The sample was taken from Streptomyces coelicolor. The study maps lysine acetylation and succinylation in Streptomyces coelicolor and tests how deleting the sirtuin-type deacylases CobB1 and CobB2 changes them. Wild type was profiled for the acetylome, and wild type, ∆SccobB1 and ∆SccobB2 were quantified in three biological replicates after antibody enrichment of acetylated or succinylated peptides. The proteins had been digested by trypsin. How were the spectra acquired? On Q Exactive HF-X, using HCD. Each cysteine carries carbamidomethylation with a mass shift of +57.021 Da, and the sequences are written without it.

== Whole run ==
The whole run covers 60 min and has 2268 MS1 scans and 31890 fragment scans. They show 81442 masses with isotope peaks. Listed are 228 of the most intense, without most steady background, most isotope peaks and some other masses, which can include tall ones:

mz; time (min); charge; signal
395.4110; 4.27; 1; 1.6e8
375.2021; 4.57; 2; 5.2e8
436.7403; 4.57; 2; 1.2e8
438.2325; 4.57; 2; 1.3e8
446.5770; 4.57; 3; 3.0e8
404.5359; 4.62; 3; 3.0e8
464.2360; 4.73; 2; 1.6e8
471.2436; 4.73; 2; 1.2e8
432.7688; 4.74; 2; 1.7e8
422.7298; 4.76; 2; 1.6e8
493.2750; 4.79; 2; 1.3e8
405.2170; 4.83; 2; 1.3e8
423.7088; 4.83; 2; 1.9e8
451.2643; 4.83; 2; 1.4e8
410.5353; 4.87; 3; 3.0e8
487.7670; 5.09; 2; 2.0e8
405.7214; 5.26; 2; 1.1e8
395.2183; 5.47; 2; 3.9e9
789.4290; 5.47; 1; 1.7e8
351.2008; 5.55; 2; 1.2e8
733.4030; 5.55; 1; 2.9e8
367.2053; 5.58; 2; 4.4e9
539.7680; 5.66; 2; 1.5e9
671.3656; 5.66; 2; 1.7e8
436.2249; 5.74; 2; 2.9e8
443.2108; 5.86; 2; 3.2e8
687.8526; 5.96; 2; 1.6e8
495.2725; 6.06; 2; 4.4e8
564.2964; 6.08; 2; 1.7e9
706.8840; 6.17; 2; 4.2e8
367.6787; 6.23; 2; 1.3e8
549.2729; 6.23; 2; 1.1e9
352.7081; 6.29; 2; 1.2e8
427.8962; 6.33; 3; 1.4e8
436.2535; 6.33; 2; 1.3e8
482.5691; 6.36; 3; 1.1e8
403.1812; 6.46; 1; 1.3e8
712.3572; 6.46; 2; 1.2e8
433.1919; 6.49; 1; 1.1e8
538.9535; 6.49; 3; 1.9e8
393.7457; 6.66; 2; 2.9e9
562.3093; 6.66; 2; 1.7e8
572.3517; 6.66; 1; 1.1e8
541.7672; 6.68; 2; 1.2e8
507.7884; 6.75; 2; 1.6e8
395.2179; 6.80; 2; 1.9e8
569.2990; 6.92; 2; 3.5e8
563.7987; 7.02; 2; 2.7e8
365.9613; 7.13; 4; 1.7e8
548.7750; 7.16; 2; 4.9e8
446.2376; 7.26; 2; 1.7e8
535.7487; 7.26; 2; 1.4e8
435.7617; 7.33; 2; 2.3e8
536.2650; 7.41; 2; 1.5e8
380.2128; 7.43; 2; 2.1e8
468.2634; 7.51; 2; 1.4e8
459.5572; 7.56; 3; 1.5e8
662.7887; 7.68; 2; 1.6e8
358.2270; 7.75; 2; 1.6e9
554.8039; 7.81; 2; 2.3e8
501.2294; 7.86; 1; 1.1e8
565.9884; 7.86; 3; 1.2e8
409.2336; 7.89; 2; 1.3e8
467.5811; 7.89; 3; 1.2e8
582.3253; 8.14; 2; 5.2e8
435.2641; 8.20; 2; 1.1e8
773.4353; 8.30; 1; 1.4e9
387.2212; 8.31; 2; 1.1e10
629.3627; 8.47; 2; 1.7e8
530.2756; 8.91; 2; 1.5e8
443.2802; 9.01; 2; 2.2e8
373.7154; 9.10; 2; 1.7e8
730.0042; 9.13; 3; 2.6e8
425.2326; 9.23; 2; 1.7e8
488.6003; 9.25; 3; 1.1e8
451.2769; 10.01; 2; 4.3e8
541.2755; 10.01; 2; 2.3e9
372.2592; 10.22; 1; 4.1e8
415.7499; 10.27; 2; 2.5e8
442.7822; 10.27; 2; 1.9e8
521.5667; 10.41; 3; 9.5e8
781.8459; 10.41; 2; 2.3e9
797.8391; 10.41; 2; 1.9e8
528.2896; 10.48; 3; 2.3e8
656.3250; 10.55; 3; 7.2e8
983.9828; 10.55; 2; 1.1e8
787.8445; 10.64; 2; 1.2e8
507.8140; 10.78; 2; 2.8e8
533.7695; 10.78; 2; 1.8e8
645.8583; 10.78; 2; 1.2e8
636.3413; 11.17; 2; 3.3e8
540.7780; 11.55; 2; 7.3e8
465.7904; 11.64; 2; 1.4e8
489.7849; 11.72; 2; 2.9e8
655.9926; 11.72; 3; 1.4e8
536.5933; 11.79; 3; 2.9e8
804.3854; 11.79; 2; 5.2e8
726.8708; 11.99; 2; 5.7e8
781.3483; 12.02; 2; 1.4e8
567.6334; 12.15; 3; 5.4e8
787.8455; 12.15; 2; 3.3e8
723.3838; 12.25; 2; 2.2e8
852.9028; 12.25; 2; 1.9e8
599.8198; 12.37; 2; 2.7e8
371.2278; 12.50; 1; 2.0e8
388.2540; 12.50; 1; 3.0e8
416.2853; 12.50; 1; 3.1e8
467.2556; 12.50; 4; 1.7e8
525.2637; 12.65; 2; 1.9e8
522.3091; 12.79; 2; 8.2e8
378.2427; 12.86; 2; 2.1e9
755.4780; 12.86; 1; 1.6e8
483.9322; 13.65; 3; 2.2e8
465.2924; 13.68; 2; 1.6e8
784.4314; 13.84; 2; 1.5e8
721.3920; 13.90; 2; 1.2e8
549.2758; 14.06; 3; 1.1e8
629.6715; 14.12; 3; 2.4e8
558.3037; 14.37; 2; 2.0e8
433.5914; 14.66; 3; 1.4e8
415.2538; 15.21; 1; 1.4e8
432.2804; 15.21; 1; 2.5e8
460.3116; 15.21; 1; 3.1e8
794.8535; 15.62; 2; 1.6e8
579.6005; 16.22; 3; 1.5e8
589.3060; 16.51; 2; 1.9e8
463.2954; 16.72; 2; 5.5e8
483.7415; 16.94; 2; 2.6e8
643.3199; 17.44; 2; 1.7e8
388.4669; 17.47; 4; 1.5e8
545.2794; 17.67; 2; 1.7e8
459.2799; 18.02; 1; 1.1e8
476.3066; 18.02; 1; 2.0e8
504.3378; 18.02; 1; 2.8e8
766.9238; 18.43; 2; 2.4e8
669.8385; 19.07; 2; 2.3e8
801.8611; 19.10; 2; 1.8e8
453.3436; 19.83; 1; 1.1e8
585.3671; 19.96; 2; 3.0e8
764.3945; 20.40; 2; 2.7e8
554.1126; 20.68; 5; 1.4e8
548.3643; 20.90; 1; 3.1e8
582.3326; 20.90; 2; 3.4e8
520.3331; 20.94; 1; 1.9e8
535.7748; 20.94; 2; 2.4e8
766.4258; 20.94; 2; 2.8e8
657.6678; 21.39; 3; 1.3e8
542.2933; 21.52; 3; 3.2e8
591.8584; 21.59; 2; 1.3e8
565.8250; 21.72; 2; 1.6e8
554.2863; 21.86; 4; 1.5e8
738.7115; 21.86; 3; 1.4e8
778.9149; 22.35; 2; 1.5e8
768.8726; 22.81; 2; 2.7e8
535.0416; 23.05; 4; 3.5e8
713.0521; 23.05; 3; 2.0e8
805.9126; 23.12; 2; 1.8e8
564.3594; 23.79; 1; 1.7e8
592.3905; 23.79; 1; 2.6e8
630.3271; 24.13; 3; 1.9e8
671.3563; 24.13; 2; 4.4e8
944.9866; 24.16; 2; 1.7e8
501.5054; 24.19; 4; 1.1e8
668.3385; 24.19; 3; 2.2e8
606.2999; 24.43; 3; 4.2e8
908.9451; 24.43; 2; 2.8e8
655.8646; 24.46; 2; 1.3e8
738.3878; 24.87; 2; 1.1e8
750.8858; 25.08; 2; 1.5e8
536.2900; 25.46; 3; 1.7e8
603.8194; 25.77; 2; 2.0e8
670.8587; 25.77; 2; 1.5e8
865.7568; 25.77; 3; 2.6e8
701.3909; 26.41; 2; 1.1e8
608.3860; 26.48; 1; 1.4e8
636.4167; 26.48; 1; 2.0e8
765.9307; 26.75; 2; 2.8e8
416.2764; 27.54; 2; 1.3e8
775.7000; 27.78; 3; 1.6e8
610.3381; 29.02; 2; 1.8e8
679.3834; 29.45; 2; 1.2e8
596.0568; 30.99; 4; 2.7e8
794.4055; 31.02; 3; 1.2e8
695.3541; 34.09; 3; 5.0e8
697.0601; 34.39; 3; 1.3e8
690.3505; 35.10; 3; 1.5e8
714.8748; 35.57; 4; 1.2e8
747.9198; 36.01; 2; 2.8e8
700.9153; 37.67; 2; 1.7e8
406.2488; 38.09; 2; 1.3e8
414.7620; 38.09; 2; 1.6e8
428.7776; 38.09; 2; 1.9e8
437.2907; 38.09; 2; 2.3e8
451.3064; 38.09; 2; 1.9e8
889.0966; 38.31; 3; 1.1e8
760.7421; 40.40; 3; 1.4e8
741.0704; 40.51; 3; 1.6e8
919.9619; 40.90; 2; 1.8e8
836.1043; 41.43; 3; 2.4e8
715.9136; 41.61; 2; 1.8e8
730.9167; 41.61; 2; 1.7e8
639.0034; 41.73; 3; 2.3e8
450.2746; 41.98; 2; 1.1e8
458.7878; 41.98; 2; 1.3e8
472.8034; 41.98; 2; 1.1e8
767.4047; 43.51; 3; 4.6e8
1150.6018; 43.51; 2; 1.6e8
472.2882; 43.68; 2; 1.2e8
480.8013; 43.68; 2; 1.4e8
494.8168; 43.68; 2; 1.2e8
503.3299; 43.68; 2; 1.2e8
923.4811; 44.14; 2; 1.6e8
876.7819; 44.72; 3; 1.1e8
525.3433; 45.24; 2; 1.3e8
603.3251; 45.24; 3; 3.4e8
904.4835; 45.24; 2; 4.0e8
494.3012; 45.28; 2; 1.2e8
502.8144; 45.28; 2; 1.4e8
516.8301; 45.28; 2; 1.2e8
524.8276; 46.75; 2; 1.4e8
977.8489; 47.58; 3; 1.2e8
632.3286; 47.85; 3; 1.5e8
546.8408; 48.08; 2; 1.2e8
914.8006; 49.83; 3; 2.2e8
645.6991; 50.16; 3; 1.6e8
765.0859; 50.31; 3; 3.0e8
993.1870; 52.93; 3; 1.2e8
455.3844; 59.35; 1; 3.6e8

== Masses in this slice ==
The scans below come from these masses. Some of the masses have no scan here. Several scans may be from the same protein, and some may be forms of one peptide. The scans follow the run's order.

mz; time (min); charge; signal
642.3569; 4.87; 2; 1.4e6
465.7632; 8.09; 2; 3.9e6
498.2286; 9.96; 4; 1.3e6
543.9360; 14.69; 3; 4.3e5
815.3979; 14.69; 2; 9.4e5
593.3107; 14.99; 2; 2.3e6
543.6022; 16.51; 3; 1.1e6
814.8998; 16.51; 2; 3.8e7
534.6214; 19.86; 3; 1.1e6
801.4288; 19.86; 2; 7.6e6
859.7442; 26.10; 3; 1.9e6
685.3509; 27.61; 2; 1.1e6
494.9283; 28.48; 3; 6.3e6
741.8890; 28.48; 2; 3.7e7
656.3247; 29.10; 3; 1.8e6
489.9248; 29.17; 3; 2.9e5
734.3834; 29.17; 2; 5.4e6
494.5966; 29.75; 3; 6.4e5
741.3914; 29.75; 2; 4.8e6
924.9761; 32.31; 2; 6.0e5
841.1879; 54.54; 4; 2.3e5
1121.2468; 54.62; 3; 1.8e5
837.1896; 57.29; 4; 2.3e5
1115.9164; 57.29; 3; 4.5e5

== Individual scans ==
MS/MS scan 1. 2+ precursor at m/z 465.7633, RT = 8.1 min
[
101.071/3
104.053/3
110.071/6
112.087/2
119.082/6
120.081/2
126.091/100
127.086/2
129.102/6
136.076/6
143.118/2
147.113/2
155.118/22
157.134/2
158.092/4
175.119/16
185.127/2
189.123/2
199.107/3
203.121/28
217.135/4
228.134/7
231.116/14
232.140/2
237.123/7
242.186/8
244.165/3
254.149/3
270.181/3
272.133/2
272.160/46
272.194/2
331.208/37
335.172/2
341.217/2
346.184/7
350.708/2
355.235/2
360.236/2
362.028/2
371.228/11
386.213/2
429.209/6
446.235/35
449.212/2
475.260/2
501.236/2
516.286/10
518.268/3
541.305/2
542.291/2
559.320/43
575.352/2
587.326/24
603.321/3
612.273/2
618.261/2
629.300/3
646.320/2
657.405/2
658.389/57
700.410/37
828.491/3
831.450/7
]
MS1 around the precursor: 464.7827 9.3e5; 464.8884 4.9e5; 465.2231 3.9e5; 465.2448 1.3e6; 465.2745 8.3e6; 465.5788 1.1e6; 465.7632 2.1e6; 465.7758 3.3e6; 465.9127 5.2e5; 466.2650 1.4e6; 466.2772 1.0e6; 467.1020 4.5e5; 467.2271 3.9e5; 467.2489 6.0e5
First choice: VMLAK(ac)GNR
Probability correct: 0.95
Protein: Fumarate hydratase class I (fumB, Q9FBN4)
Annotation: {"104.05": "imm M", "112.09": "imm R-NH3", "126.09": "imm K(ac)-NH3", "143.12": "imm K(ac)", "158.09": "y1-NH3", "175.12": "y1", "203.12": "a2", "231.12": "b2", "272.13": "y2-NH3", "346.18": "y3", "350.71": "y6++", "355.24": "int(LAK(ac))", "516.29": "y4", "587.33": "y5", "700.41": "y6", "831.45": "y7"}

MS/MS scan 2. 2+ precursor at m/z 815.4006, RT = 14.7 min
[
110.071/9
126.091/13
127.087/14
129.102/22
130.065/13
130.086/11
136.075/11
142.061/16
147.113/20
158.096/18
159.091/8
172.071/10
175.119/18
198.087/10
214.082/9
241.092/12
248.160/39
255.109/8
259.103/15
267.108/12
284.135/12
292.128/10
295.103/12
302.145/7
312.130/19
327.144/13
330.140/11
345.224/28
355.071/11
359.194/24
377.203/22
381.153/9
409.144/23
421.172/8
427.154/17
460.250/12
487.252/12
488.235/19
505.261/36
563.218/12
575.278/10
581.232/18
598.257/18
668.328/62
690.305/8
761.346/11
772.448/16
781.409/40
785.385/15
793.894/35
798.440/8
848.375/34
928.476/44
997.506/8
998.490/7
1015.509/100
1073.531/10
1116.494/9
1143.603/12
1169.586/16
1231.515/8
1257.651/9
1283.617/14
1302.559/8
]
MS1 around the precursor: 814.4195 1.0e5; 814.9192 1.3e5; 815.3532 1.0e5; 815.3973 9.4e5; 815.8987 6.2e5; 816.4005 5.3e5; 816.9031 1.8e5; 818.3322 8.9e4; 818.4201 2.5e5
First choice: GGGSANK(ac)SFLYQETK at M+1
Probability correct: 0.99
Protein: Fumarate hydratase class I (fumB, Q9FBN4)
Annotation: {"126.09": "imm K(ac)-NH3", "129.10": "y1-H2O", "130.09": "y1-NH3", "136.08": "imm Y", "147.11": "y1", "172.07": "b3", "241.09": "b4-H2O", "248.16": "y2", "259.10": "b4", "292.13": "int(YQ)", "302.15": "a5", "312.13": "b5-H2O", "330.14": "b5", "359.19": "y3-H2O", "377.20": "y3", "421.17": "int(YQE)", "427.15": "b6-NH3", "487.25": "y4-H2O", "488.24": "y4-NH3", "505.26": "y4", "668.33": "y5", "781.41": "y6", "928.48": "y7", "997.51": "y8-H2O", "998.49": "y8-NH3", "1015.51": "y8"}

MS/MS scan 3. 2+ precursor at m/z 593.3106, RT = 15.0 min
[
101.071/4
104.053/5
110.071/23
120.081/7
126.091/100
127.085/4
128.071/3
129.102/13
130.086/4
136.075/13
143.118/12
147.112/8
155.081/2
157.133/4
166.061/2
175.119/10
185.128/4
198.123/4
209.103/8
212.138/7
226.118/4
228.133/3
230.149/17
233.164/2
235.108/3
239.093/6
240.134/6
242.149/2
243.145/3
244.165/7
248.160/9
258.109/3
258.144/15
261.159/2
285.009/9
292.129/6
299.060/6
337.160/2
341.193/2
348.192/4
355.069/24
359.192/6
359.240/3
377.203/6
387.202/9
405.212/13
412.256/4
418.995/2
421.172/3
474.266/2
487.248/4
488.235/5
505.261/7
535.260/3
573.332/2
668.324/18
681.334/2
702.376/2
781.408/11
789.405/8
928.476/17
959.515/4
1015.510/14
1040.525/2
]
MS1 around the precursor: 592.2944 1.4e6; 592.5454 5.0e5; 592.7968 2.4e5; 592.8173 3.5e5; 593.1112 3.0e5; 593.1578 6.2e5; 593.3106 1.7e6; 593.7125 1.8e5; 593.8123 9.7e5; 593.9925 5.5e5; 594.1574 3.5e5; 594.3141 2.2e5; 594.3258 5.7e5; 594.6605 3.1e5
First choice: K(ac)SFLYQETK
Probability correct: 0.99
Protein: Fumarate hydratase class I (fumB, Q9FBN4)
Annotation: {"101.07": "imm Q", "120.08": "imm F", "126.09": "imm K(ac)-NH3", "129.10": "y1-H2O", "130.09": "y1-NH3", "136.08": "imm Y", "143.12": "a1", "147.11": "y1", "230.15": "a2", "240.13": "b2-H2O", "248.16": "y2", "258.14": "b2", "348.19": "int(SFL)", "359.19": "y3-H2O", "377.20": "y3", "387.20": "b3-H2O", "405.21": "b3", "421.17": "int(YQE)", "487.25": "y4-H2O", "488.24": "y4-NH3", "505.26": "y4", "668.32": "y5", "781.41": "y6", "928.48": "y7", "1015.51": "y8"}

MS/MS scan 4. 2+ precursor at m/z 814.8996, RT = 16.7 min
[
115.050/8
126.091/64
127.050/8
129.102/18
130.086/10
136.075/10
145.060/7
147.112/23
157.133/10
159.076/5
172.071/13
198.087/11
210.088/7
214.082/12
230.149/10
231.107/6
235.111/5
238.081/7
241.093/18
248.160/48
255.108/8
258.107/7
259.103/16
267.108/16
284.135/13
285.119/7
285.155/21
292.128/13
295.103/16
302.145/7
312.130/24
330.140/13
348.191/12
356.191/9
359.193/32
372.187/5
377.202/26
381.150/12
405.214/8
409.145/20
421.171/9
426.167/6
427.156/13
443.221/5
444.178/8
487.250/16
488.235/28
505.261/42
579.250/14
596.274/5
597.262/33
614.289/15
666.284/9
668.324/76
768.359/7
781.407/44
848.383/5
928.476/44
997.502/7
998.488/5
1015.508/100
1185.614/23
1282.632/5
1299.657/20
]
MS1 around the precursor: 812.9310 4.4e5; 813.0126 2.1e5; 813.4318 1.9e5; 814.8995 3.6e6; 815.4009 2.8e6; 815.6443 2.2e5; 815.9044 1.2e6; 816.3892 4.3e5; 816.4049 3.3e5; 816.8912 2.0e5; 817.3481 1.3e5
Against scan 3, the neutral mass is about 443.18 Da heavier. Recurring here: scan 3's y1, y2, y3, y4, y5, y6, y7 and y8. Shifted by that mass: that scan's b3 to 848.38 (b9 here).
First choice: GGGSANK(ac)SFLYQETK
Probability correct: 0.99
Protein: Fumarate hydratase class I (fumB, Q9FBN4)
Annotation: {"115.05": "b2", "126.09": "imm K(ac)-NH3", "127.05": "int(GS-H2O)", "129.10": "y1-H2O", "130.09": "y1-NH3", "136.08": "imm Y", "145.06": "int(GS)", "147.11": "y1", "159.08": "int(SA)", "172.07": "b3", "230.15": "y2-H2O", "231.11": "a4", "241.09": "b4-H2O", "248.16": "y2", "258.11": "int(QE)", "259.10": "b4", "285.16": "int(NK(ac))", "292.13": "int(YQ)", "302.15": "a5", "312.13": "b5-H2O", "330.14": "b5", "348.19": "int(SFL)", "356.19": "int(ANK(ac))", "359.19": "y3-H2O", "372.19": "int(NK(ac)S)", "377.20": "y3", "405.21": "int(K(ac)SF)", "421.17": "int(YQE)", "427.16": "b6-NH3", "443.22": "int(SANK(ac))", "444.18": "b6", "487.25": "y4-H2O", "488.24": "y4-NH3", "505.26": "y4", "596.27": "b7-H2O", "597.26": "b7-NH3", "614.29": "b7", "668.32": "y5", "781.41": "y6", "848.38": "b9", "928.48": "y7", "997.50": "y8-H2O", "998.49": "y8-NH3", "1015.51": "y8", "1185.61": "y9", "1282.63": "y10-NH3", "1299.66": "y10"}

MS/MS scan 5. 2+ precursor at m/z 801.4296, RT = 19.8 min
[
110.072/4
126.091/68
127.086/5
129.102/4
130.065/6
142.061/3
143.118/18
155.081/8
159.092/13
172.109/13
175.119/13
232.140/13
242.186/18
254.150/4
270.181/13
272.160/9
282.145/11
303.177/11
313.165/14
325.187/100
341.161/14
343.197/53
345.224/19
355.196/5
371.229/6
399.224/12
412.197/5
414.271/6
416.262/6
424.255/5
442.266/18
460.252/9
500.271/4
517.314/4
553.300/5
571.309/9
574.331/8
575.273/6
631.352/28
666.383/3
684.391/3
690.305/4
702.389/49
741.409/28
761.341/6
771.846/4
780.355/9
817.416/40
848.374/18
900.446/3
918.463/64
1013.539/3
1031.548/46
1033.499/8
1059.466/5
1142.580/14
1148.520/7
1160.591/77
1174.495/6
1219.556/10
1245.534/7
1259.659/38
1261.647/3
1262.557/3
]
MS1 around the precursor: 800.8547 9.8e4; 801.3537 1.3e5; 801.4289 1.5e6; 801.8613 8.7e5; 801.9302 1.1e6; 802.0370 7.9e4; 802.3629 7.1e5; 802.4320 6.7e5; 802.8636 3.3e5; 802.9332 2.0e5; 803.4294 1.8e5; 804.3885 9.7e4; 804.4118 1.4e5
First choice: ATK(ac)VELTDAGGTLAGR
Probability correct: 0.99
Protein: Oxygenase subunit (SCO5293, Q9XAE2)
Annotation: {"126.09": "imm K(ac)-NH3", "143.12": "imm K(ac)", "155.08": "b2-H2O", "175.12": "y1", "232.14": "y2", "242.19": "int(K(ac)V-CO)", "254.15": "int(TK(ac)-H2O)", "270.18": "int(K(ac)V)", "272.16": "int(TK(ac))", "303.18": "y3", "325.19": "b3-H2O", "343.20": "b3", "371.23": "int(TK(ac)V)", "399.22": "int(K(ac)VE)", "414.27": "a4", "416.26": "y4", "424.26": "b4-H2O", "442.27": "b4", "500.27": "int(TK(ac)VE)", "517.31": "y5", "553.30": "b5-H2O", "571.31": "b5", "574.33": "y6", "631.35": "y7", "666.38": "b6-H2O", "684.39": "b6", "702.39": "y8", "817.42": "y9", "900.45": "y10-H2O", "918.46": "y10", "1013.54": "y11-H2O", "1031.55": "y11", "1142.58": "y12-H2O", "1160.59": "y12", "1259.66": "y13"}

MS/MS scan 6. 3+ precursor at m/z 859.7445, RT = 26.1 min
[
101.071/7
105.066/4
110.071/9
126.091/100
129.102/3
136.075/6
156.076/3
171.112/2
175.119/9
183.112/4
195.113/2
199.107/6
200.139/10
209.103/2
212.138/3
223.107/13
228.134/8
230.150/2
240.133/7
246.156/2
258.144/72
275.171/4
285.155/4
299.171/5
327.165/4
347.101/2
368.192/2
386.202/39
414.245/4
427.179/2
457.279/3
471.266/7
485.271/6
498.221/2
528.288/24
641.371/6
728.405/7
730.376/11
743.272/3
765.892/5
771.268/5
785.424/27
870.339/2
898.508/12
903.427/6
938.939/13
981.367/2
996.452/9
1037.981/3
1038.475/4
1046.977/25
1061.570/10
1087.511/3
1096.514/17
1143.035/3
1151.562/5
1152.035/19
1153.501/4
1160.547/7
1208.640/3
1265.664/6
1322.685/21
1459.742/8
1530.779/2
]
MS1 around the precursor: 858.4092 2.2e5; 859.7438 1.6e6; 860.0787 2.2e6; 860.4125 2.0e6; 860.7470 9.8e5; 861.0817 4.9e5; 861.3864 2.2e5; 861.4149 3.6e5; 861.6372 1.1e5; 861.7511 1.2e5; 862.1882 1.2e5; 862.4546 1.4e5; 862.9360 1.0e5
First choice: SK(ac)QVTDACDAHGGFYLGSIGGPAAR
Probability correct: 0.99
Protein: Fumarate hydratase class I (fumB, Q9FBN4)
Annotation: {"101.07": "imm Q", "110.07": "imm H", "126.09": "imm K(ac)-NH3", "136.08": "imm Y", "171.11": "int(LG)", "175.12": "y1", "200.14": "int(QV-CO)", "209.10": "int(AH)", "228.13": "int(QV)", "230.15": "a2", "240.13": "b2-H2O", "246.16": "y2", "258.14": "b2", "299.17": "int(K(ac)Q)", "347.10": "int(DAC)", "368.19": "b3-H2O", "386.20": "b3", "414.25": "y4", "457.28": "a4", "471.27": "y5", "485.27": "b4", "528.29": "y6", "641.37": "y7", "728.41": "y8", "730.38": "y15++", "765.89": "y16++", "785.42": "y9", "898.51": "y10", "903.43": "y18++", "938.94": "y19++", "996.45": "y20++", "1046.98": "y21++", "1061.57": "y11", "1087.51": "y22-H2O++", "1096.51": "y22++", "1152.04": "y23-NH3++", "1160.55": "y23++", "1208.64": "y12", "1265.66": "y13", "1322.69": "y14", "1459.74": "y15", "1530.78": "y16"}

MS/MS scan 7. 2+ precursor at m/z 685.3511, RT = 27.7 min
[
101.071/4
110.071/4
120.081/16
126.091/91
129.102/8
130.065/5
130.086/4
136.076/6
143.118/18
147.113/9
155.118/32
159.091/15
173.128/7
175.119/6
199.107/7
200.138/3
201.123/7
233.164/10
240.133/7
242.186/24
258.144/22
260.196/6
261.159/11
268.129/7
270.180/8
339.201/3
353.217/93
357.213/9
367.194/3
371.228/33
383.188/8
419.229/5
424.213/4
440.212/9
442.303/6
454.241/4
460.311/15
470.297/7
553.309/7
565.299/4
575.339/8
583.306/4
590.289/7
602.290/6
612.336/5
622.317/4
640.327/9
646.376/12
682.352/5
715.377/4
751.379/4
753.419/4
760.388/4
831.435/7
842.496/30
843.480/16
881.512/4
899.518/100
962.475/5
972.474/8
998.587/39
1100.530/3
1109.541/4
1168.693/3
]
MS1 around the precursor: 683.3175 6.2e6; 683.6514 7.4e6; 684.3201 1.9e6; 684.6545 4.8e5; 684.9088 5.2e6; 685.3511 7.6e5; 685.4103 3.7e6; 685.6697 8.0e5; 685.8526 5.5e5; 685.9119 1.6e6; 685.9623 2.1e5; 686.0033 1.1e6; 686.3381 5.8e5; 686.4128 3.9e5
First choice: FLFMAK(ac)GGGSANK
Probability correct: 0.90
Protein: Fumarate hydratase class I (fumB, Q9FBN4)
Annotation: {"120.08": "imm F", "126.09": "imm K(ac)-NH3", "129.10": "y1-H2O", "130.09": "y1-NH3", "143.12": "imm K(ac)", "147.11": "y1", "233.16": "a2", "261.16": "b2", "419.23": "y4", "590.29": "y7", "760.39": "y8", "831.44": "y9", "962.48": "y10", "1109.54": "b11"}

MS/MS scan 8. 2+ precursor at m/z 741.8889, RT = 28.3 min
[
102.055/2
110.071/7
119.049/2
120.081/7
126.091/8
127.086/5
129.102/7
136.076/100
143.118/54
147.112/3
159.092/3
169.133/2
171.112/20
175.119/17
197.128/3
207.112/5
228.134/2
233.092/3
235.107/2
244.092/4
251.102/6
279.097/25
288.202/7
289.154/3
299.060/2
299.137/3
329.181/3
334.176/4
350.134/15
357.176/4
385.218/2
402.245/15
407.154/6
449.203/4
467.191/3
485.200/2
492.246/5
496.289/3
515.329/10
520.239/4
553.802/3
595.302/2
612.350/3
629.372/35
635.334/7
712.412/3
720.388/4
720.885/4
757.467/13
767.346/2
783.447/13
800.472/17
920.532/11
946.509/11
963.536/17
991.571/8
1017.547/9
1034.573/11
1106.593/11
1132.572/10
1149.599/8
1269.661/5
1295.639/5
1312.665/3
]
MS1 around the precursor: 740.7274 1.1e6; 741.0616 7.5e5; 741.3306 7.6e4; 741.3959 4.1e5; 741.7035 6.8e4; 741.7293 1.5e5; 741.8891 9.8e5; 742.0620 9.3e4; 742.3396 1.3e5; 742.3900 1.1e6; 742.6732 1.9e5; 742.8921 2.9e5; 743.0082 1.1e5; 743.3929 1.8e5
First choice: GIYDAYK(carb)NLNLR
Probability correct: 0.90
Protein: Fumarate hydratase class I (fumB, Q9FBN4)
Annotation: {"136.08": "imm Y", "143.12": "a2", "171.11": "b2", "175.12": "y1", "207.11": "int(AY-CO)", "228.13": "int(NL)", "235.11": "int(AY)", "251.10": "int(YD-CO)", "279.10": "int(YD)", "288.20": "y2", "334.18": "b3", "350.13": "int(YDA)", "385.22": "y3-NH3", "402.25": "y3", "449.20": "b4", "492.25": "a5", "515.33": "y4", "520.24": "b5", "612.35": "y5-NH3", "629.37": "y5", "783.45": "y6-NH3", "800.47": "y6", "946.51": "y7-NH3", "963.54": "y7", "1017.55": "y8-NH3", "1034.57": "y8", "1132.57": "y9-NH3", "1149.60": "y9", "1295.64": "y10-NH3", "1312.67": "y10"}

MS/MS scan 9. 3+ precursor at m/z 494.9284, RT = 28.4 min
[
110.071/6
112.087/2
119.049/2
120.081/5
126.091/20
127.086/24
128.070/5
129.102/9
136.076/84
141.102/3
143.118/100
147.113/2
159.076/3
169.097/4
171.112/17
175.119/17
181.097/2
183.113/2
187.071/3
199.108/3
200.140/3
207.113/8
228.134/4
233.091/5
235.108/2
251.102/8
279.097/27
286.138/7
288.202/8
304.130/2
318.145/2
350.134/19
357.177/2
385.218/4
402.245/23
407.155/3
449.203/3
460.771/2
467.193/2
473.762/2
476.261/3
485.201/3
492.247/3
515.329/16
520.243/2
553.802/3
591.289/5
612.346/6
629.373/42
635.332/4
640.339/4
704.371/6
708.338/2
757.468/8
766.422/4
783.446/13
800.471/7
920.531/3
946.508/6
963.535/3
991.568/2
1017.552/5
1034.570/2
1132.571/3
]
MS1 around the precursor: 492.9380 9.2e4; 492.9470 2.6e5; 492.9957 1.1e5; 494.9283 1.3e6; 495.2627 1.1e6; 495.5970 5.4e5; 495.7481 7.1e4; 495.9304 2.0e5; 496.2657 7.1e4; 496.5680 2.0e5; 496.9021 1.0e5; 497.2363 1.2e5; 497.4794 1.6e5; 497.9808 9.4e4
Same neutral mass as scan 8, at another charge and at about the same time. Shared peaks include scan 8's y1, y2, y3, y4, y5, y6, y7 and y8.
First choice: GIYDAYK(carb)NLNLR
Probability correct: 0.90
Protein: Fumarate hydratase class I (fumB, Q9FBN4)
Annotation: {"112.09": "imm R-NH3", "136.08": "imm Y", "143.12": "a2", "159.08": "int(DA-CO)", "171.11": "b2", "175.12": "y1", "187.07": "int(DA)", "200.14": "int(NL-CO)", "207.11": "int(AY-CO)", "228.13": "int(NL)", "235.11": "int(AY)", "251.10": "int(YD-CO)", "279.10": "int(YD)", "288.20": "y2", "350.13": "int(YDA)", "385.22": "y3-NH3", "402.25": "y3", "449.20": "b4", "473.76": "y7-NH3++", "492.25": "a5", "515.33": "y4", "520.24": "b5", "612.35": "y5-NH3", "629.37": "y5", "704.37": "y11-H2O++", "783.45": "y6-NH3", "800.47": "y6", "946.51": "y7-NH3", "963.54": "y7", "1017.55": "y8-NH3", "1034.57": "y8", "1132.57": "y9-NH3"}

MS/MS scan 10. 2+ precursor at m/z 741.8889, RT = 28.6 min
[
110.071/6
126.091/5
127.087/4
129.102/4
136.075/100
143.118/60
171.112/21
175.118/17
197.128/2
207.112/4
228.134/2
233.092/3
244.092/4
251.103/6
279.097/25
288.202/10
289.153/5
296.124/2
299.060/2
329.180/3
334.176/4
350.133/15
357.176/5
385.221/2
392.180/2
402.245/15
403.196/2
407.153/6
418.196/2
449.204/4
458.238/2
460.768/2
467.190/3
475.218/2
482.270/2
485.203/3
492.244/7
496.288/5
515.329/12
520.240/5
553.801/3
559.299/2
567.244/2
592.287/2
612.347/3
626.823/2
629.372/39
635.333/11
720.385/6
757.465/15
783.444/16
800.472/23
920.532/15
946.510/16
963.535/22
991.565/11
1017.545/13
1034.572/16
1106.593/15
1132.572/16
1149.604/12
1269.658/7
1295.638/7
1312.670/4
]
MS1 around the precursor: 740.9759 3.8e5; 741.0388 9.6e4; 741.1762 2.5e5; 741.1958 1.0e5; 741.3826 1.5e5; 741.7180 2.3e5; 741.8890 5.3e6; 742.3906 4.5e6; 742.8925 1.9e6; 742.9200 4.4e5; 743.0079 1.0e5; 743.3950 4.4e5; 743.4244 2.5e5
The same precursor as scan 8 and at about the same time. Recurring here: scan 8's y3, y4, y5, y6, y7, y8, y9 and y10.
First choice: GIYDAYK(carb)NLNLR
Probability correct: 0.90
Protein: Fumarate hydratase class I (fumB, Q9FBN4)
Annotation: {"136.08": "imm Y", "143.12": "a2", "171.11": "b2", "175.12": "y1", "228.13": "int(NL)", "251.10": "int(YD-CO)", "279.10": "int(YD)", "288.20": "y2", "334.18": "b3", "350.13": "int(YDA)", "385.22": "y3-NH3", "392.18": "int(IYD)", "402.25": "y3", "449.20": "b4", "482.27": "y7++", "492.24": "a5", "515.33": "y4", "520.24": "b5", "612.35": "y5-NH3", "629.37": "y5", "783.44": "y6-NH3", "800.47": "y6", "946.51": "y7-NH3", "963.54": "y7", "1017.55": "y8-NH3", "1034.57": "y8", "1132.57": "y9-NH3", "1149.60": "y9", "1295.64": "y10-NH3", "1312.67": "y10"}

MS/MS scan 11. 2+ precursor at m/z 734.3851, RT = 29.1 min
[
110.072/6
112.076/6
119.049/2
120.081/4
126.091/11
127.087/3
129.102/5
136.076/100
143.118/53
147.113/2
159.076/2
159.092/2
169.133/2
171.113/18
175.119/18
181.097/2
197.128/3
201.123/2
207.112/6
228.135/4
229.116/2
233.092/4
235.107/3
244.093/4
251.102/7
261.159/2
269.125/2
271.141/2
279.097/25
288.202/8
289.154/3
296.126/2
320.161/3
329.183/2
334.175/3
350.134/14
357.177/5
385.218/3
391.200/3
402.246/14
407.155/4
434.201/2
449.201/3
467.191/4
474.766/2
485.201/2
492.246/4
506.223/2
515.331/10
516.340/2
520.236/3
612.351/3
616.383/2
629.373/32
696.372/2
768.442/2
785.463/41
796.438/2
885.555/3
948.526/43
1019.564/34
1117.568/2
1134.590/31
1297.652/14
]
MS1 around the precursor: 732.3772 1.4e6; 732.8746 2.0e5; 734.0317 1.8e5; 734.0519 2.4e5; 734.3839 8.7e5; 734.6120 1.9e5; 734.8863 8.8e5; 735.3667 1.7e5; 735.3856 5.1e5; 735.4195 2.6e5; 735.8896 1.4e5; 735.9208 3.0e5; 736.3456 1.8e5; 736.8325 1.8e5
Relative to scan 8, this peptide measures about 15.01 Da lighter. The peaks in common include that scan's b3, b4, b5, y1, y2, y3, y4 and y5. Moved by the same mass: that scan's y6 to 785.46, y7 to 948.53, y8 to 1019.56, y9 to 1134.59, y10 to 1297.65.
First choice: GIYDAYK(fo)NLNLR
Probability correct: 0.90
Protein: Fumarate hydratase class I (fumB, Q9FBN4)
Annotation: {"136.08": "imm Y", "143.12": "a2", "171.11": "b2", "175.12": "y1", "207.11": "int(AY-CO)", "228.14": "int(NL)", "235.11": "int(AY)", "251.10": "int(YD-CO)", "271.14": "int(K(fo)N)", "279.10": "int(YD)", "288.20": "y2", "320.16": "int(YK(fo))", "334.18": "b3", "350.13": "int(YDA)", "385.22": "y3-NH3", "391.20": "int(AYK(fo))", "402.25": "y3", "434.20": "int(YK(fo)N)", "449.20": "b4", "474.77": "y7++", "492.25": "a5", "506.22": "int(DAYK(fo))", "515.33": "y4", "520.24": "b5", "612.35": "y5-NH3", "629.37": "y5", "768.44": "y6-NH3", "785.46": "y6", "948.53": "y7", "1019.56": "y8", "1117.57": "y9-NH3", "1134.59": "y9", "1297.65": "y10"}

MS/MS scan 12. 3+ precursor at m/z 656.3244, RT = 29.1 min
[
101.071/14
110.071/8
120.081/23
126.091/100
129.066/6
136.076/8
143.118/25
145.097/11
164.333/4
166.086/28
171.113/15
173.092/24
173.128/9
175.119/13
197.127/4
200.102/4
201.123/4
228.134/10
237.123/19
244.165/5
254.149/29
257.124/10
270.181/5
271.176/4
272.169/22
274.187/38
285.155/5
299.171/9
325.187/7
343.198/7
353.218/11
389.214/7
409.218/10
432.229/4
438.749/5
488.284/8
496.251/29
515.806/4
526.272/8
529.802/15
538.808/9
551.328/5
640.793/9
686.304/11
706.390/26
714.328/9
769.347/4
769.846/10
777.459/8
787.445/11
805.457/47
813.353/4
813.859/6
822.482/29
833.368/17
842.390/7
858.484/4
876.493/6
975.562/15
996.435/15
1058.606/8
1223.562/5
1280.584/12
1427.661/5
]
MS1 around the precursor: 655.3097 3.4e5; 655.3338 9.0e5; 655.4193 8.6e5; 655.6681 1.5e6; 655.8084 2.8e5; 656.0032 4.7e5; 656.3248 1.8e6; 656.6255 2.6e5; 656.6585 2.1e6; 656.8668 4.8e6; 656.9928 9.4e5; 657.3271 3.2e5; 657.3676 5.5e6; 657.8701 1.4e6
First choice: IGIGAQFGGK(ac)YFCHDVR
Probability correct: 0.99
Protein: Fumarate hydratase class I (fumB, Q9FBN4)
Annotation: {"101.07": "imm Q", "110.07": "imm H", "120.08": "imm F", "126.09": "imm K(ac)-NH3", "136.08": "imm Y", "143.12": "a2", "171.11": "b2", "175.12": "y1", "228.13": "int(GIG)", "257.12": "int(GAQ)", "274.19": "y2", "285.16": "int(GGK(ac))", "299.17": "int(GIGA)", "389.21": "y3", "526.27": "y4", "640.79": "y10++", "686.30": "y5", "714.33": "y11++", "769.35": "y12-H2O++", "769.85": "y12-NH3++", "833.37": "y6", "842.39": "y14++", "996.44": "y7", "1223.56": "y9", "1280.58": "y10", "1427.66": "y11"}

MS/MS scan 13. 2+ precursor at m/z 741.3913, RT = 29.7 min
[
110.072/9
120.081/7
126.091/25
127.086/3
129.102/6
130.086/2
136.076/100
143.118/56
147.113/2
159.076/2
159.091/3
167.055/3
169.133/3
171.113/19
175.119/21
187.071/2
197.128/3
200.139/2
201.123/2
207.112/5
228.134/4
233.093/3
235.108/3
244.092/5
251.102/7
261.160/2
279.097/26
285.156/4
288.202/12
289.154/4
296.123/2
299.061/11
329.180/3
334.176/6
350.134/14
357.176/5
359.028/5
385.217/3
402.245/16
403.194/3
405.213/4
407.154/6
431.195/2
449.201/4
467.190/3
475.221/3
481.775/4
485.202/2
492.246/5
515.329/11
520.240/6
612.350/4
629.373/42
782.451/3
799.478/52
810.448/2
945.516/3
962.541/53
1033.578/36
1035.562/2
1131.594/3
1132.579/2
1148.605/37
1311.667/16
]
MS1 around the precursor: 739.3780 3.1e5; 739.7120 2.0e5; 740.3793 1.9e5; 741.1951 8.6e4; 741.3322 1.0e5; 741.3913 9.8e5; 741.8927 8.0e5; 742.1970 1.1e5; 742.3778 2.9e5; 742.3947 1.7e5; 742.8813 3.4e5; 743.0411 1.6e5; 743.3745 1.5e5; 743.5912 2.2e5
Compared with scan 8, this peptide measures about 1.00 Da lighter. The peaks in common include that scan's b3, b4, b5, y1, y2, y3, y4 and y5. Moved by the same mass: scan 8's y6 to 799.48, y7 to 962.54, y8 to 1033.58, y9 to 1148.61, y10 to 1311.67.
First choice: GIYDAYK(ac)NLNLR
Probability correct: 0.99
Protein: Fumarate hydratase class I (fumB, Q9FBN4)
Annotation: {"126.09": "imm K(ac)-NH3", "136.08": "imm Y", "143.12": "a2", "159.08": "int(DA-CO)", "171.11": "b2", "175.12": "y1", "187.07": "int(DA)", "200.14": "int(NL-CO)", "207.11": "int(AY-CO)", "228.13": "int(NL)", "235.11": "int(AY)", "251.10": "int(YD-CO)", "279.10": "int(YD)", "285.16": "int(K(ac)N)", "288.20": "y2", "334.18": "b3", "350.13": "int(YDA)", "385.22": "y3-NH3", "402.25": "y3", "405.21": "int(AYK(ac))", "431.20": "b4-H2O", "449.20": "b4", "475.22": "b8-H2O++", "481.78": "y7++", "492.25": "a5", "515.33": "y4", "520.24": "b5", "612.35": "y5-NH3", "629.37": "y5", "782.45": "y6-NH3", "799.48": "y6", "945.52": "y7-NH3", "962.54": "y7", "1033.58": "y8", "1148.61": "y9", "1311.67": "y10"}

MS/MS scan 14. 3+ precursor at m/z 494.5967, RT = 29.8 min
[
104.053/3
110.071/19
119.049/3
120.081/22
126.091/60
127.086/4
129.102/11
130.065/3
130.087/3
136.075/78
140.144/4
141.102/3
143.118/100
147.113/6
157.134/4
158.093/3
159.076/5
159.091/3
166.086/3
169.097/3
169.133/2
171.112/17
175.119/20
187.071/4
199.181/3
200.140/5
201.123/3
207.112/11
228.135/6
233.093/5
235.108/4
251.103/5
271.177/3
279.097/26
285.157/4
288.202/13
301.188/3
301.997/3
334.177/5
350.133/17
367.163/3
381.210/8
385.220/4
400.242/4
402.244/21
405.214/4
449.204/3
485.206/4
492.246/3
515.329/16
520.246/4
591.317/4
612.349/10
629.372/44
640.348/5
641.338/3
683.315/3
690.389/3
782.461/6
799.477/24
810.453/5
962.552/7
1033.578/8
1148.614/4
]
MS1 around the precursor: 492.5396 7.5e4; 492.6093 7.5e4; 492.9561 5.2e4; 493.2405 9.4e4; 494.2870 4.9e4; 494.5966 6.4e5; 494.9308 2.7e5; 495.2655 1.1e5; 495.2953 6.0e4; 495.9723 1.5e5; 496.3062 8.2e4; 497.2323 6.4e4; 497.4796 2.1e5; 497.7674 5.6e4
Same neutral mass as scan 13, in a different charge state and at about the same time. Shared peaks include scan 13's y2, y3, y4, y5, y6, y7, y8 and y9.
First choice: GIYDAYK(ac)NLNLR
Probability correct: 0.99
Protein: Fumarate hydratase class I (fumB, Q9FBN4)
Annotation: {"126.09": "imm K(ac)-NH3", "136.08": "imm Y", "143.12": "a2", "158.09": "y1-NH3", "159.08": "int(DA-CO)", "171.11": "b2", "175.12": "y1", "187.07": "int(DA)", "200.14": "int(NL-CO)", "207.11": "int(AY-CO)", "228.14": "int(NL)", "235.11": "int(AY)", "251.10": "int(YD-CO)", "271.18": "y2-NH3", "279.10": "int(YD)", "285.16": "int(K(ac)N)", "288.20": "y2", "334.18": "b3", "350.13": "int(YDA)", "385.22": "y3-NH3", "400.24": "y6++", "402.24": "y3", "405.21": "int(AYK(ac))", "449.20": "b4", "492.25": "a5", "515.33": "y4", "520.25": "b5", "612.35": "y5-NH3", "629.37": "y5", "782.46": "y6-NH3", "799.48": "y6", "962.55": "y7", "1033.58": "y8", "1148.61": "y9"}

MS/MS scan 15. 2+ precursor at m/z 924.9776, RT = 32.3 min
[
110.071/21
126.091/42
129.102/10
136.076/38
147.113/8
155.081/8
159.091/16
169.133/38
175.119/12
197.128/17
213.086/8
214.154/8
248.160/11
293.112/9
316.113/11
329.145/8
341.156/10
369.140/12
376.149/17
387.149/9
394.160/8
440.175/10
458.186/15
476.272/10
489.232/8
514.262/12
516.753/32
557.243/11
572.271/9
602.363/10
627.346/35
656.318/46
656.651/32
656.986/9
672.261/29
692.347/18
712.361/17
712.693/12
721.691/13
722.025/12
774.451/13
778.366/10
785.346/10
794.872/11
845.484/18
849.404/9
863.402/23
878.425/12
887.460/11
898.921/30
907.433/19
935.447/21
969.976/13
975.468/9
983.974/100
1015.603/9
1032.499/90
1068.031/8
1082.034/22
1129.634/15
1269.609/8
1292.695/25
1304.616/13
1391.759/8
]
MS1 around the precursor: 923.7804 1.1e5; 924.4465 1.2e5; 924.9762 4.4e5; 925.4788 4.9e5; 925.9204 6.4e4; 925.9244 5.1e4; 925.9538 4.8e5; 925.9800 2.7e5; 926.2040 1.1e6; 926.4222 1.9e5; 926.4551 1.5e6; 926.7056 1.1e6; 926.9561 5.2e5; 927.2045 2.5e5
First choice: EDAAAVYNK(ac)ATASLNLR
Probability correct: 0.99
Protein: SAM-dependent methyltransferase (SCO6606, O86540)
Annotation: {"126.09": "imm K(ac)-NH3", "136.08": "imm Y", "175.12": "y1", "316.11": "b3", "369.14": "b4-H2O", "387.15": "b4", "440.18": "b5-H2O", "458.19": "b5", "602.36": "y5", "774.45": "y7", "845.48": "y8", "1015.60": "y9", "1129.63": "y10", "1292.70": "y11", "1391.76": "y12"}

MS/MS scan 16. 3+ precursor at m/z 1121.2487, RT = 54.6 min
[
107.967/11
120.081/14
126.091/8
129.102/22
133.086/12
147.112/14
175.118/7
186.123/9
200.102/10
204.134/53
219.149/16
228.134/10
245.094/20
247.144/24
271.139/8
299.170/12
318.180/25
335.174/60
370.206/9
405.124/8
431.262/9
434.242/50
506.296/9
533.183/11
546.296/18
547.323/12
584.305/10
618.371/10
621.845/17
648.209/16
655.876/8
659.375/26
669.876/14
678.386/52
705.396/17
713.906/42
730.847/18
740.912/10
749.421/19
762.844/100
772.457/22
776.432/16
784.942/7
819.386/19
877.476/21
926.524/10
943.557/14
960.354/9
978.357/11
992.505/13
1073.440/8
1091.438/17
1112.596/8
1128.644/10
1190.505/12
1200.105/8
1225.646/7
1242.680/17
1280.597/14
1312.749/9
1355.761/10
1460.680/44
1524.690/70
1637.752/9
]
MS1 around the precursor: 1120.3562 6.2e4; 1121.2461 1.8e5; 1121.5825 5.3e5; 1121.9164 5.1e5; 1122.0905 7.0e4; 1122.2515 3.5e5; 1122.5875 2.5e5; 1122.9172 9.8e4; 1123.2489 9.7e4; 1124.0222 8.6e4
First choice: FVALDLLK(carb)NANIAAAGVLPM(ox)CQDTGTAIVMGK
Probability correct: 0.90
Protein: Fumarate hydratase class I (fumB, Q9FBN4)
Annotation: {"120.08": "imm F", "129.10": "y1-H2O", "147.11": "y1", "186.12": "y2-H2O", "200.10": "int(AAG)", "204.13": "y2", "219.15": "a2", "228.13": "int(NI)", "245.09": "int(PM(ox))", "247.14": "b2", "271.14": "int(AAAG)", "299.17": "int(ANI)", "318.18": "b3", "335.17": "y3", "370.21": "int(ANIA)", "405.12": "int(PM(ox)C)", "431.26": "b4", "434.24": "y4", "533.18": "int(PM(ox)CQ)", "546.30": "b5", "547.32": "y5", "621.85": "b11++", "648.21": "int(PM(ox)CQD)", "659.38": "b6", "669.88": "b12-NH3++", "678.39": "b12++", "705.40": "b13-NH3++", "713.91": "b13++", "730.85": "y14-CH4SO++", "740.91": "b14-NH3++", "749.42": "b14++", "762.84": "y14++", "772.46": "b7", "776.43": "y8", "784.94": "b15++", "819.39": "y15++", "877.48": "y9", "926.52": "b8-NH3", "943.56": "b8", "992.51": "y10", "1128.64": "b10", "1225.65": "b11-NH3", "1242.68": "b11", "1280.60": "y12", "1355.76": "b12", "1460.68": "y14-CH4SO", "1524.69": "y14", "1637.75": "y15"}

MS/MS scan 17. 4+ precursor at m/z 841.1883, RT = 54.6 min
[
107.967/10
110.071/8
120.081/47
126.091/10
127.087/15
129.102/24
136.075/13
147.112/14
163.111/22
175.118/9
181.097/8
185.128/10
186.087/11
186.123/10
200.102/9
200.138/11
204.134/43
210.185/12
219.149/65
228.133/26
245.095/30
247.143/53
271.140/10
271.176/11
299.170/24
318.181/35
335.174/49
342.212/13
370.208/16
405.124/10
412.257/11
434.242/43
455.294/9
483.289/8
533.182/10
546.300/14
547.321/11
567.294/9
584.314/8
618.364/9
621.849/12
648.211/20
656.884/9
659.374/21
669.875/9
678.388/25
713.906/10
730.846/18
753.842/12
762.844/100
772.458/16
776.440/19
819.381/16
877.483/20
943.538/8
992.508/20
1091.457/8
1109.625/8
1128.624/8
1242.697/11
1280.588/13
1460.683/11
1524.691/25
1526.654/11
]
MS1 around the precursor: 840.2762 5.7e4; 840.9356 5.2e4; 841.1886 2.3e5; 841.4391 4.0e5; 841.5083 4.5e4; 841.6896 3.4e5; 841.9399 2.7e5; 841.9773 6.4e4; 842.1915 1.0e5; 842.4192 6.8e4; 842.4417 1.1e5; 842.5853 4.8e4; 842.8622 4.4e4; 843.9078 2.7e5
The same neutral mass as scan 16, in a different charge state and at about the same time. The peaks in common include that scan's y5, y8, y9, y10, y12, y14, y14++ and y15++.
First choice: FVALDLLK(carb)NANIAAAGVLPM(ox)CQDTGTAIVMGK
Probability correct: 0.85
Lower-ranked matches: other 0.15
Protein: Fumarate hydratase class I (fumB, Q9FBN4)
Annotation: {"120.08": "imm F", "129.10": "y1-H2O", "147.11": "y1", "185.13": "int(AL)", "186.09": "int(NA)", "186.12": "y2-H2O", "200.10": "int(AAG)", "200.14": "int(NI-CO)", "204.13": "y2", "219.15": "a2", "228.13": "int(NI)", "245.10": "int(PM(ox))", "247.14": "b2", "271.14": "int(AAAG)", "299.17": "int(ANI)", "318.18": "b3", "335.17": "y3", "370.21": "int(ANIA)", "405.12": "int(PM(ox)C)", "434.24": "y4", "533.18": "int(PM(ox)CQ)", "547.32": "y5", "618.36": "y6", "621.85": "b11++", "648.21": "int(PM(ox)CQD)", "659.37": "b6", "669.88": "b12-NH3++", "678.39": "b12++", "713.91": "b13++", "730.85": "y14-CH4SO++", "753.84": "y14-H2O++", "762.84": "y14++", "772.46": "b7", "776.44": "y8", "819.38": "y15++", "877.48": "y9", "992.51": "y10", "1128.62": "b10", "1242.70": "b11", "1280.59": "y12", "1460.68": "y14-CH4SO", "1524.69": "y14"}

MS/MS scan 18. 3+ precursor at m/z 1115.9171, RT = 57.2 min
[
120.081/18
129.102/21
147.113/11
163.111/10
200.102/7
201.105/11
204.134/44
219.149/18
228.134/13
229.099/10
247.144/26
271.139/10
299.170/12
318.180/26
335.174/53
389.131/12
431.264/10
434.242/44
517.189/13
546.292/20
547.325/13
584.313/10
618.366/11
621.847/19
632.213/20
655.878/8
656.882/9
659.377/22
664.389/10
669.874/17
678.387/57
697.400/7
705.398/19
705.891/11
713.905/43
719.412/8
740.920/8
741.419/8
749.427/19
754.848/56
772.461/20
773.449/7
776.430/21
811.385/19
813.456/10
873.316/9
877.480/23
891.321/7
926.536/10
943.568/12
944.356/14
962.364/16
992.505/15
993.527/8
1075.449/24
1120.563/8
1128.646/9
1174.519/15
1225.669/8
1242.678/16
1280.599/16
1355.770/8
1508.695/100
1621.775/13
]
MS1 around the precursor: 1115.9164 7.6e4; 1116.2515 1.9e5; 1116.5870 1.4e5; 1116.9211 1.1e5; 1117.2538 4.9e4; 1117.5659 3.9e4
Relative to scan 17, the neutral mass is about 15.99 Da lighter. Recurring here: that scan's y3, y4, y5, y6, y8, y9, y10 and y12. Shifted by that mass, divided by the ion's charge: that scan's y14 to 1508.70, y14++ to 754.85, y15++ to 811.39.
First choice: FVALDLLK(carb)NANIAAAGVLPMCQDTGTAIVMGK
Probability correct: 0.90
Protein: Fumarate hydratase class I (fumB, Q9FBN4)
Annotation: {"120.08": "imm F", "129.10": "y1-H2O", "147.11": "y1", "200.10": "int(AAG)", "201.11": "int(PM-CO)", "204.13": "y2", "219.15": "a2", "228.13": "int(NI)", "229.10": "int(PM)", "247.14": "b2", "271.14": "int(AAAG)", "299.17": "int(ANI)", "318.18": "b3", "335.17": "y3", "389.13": "int(PMC)", "431.26": "b4", "434.24": "y4", "517.19": "int(PMCQ)", "546.29": "b5", "547.33": "y5", "618.37": "y6", "621.85": "b11++", "632.21": "int(PMCQD)", "659.38": "b6", "669.87": "b12-NH3++", "678.39": "b12++", "705.40": "b13-NH3++", "713.91": "b13++", "719.41": "y7", "740.92": "b14-NH3++", "741.42": "b14-NH3++ iso1", "749.43": "b14++", "754.85": "y14++", "772.46": "b7", "776.43": "y8", "811.39": "y15++", "813.46": "b16++", "877.48": "y9", "926.54": "b8-NH3", "943.57": "b8", "992.51": "y10", "1120.56": "y11", "1128.65": "b10", "1225.67": "b11-NH3", "1242.68": "b11", "1280.60": "y12", "1355.77": "b12", "1508.70": "y14", "1621.78": "y15"}

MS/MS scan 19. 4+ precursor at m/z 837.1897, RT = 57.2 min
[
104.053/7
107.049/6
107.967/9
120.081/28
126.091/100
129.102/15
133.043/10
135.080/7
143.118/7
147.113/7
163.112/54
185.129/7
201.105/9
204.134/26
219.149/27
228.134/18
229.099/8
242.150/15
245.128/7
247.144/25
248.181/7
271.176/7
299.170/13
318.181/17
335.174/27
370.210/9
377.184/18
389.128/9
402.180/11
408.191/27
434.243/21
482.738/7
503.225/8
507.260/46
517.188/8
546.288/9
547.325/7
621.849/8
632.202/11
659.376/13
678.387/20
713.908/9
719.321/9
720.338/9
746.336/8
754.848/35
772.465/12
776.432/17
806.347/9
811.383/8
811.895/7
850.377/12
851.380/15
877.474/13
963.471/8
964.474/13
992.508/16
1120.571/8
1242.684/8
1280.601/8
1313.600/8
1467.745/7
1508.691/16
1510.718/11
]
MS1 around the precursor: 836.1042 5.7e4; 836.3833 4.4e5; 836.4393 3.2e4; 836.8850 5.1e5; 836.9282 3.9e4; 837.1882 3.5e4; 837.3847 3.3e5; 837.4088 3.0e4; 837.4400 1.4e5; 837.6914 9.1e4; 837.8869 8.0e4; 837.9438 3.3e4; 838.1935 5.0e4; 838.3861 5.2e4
Same neutral mass as scan 18, at another charge and at about the same time. Recurring here: scan 18's y8, y9, y10, y11, y12, y14, y14++ and y15++.
First choice: FVALDLLK(carb)NANIAAAGVLPMCQDTGTAIVMGK
Probability correct: 0.80
Lower-ranked matches: other 0.20
Protein: Fumarate hydratase class I (fumB, Q9FBN4), if the peptide is right
Annotation: {"104.05": "imm M", "120.08": "imm F", "129.10": "y1-H2O", "133.04": "imm C(cam)", "147.11": "y1", "185.13": "int(AL)", "201.11": "int(PM-CO)", "204.13": "y2", "219.15": "a2", "228.13": "int(NI)", "229.10": "int(PM)", "247.14": "b2", "299.17": "int(ANI)", "318.18": "b3", "335.17": "y3", "370.21": "int(ANIA)", "389.13": "int(PMC)", "434.24": "y4", "517.19": "int(PMCQ)", "546.29": "b5", "547.33": "y5", "621.85": "b11++", "659.38": "b6", "678.39": "b12++", "713.91": "b13++", "746.34": "y14-NH3++", "754.85": "y14++", "772.47": "b7", "776.43": "y8", "811.38": "y15++", "877.47": "y9", "992.51": "y10", "1120.57": "y11", "1242.68": "b11", "1280.60": "y12", "1508.69": "y14"}

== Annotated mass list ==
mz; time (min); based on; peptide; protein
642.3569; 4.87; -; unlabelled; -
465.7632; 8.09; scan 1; VMLAK(ac)GNR; fumB
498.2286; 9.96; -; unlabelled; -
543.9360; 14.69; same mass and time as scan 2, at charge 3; GGGSANK(ac)SFLYQETK at M+1; fumB
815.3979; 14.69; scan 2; GGGSANK(ac)SFLYQETK at M+1; fumB
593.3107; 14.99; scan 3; K(ac)SFLYQETK; fumB
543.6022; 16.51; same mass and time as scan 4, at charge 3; GGGSANK(ac)SFLYQETK; fumB
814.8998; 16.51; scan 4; GGGSANK(ac)SFLYQETK; fumB
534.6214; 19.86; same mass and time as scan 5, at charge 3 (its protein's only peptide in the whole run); ATK(ac)VELTDAGGTLAGR; Oxygenase subunit (Q9XAE2) (rests on one peptide)
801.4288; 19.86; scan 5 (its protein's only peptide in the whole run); ATK(ac)VELTDAGGTLAGR; Oxygenase subunit (Q9XAE2) (rests on one peptide)
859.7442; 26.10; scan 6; SK(ac)QVTDACDAHGGFYLGSIGGPAAR; fumB
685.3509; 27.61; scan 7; FLFMAK(ac)GGGSANK; fumB
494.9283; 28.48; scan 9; GIYDAYK(carb)NLNLR; fumB
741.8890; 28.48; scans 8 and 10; GIYDAYK(carb)NLNLR; fumB
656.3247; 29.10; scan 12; IGIGAQFGGK(ac)YFCHDVR; fumB
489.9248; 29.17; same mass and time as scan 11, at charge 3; GIYDAYK(fo)NLNLR; fumB
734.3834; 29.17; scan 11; GIYDAYK(fo)NLNLR; fumB
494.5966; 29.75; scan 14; GIYDAYK(ac)NLNLR; fumB
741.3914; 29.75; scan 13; GIYDAYK(ac)NLNLR; fumB
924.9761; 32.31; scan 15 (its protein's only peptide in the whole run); EDAAAVYNK(ac)ATASLNLR; SAM-dependent methyltransferase (O86540) (rests on one peptide)
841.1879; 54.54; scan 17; FVALDLLK(carb)NANIAAAGVLPM(ox)CQDTGTAIVMGK; fumB
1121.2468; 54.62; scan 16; FVALDLLK(carb)NANIAAAGVLPM(ox)CQDTGTAIVMGK; fumB
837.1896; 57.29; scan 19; FVALDLLK(carb)NANIAAAGVLPMCQDTGTAIVMGK (uncertain); fumB, if the peptide is right
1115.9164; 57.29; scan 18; FVALDLLK(carb)NANIAAAGVLPMCQDTGTAIVMGK; fumB

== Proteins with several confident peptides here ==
- Scans 1, 2, 3, 4, 6, 7, 8, 9, 10, 11, 12, 13, 14, 16, 17 and 18: 8 peptides of Fumarate hydratase class I (fumB, Q9FBN4). These scans cover residues 86-117, 135-146, 181-201, 284-300 and 462-494 of its 558 residues. Scan 19 may belong here too.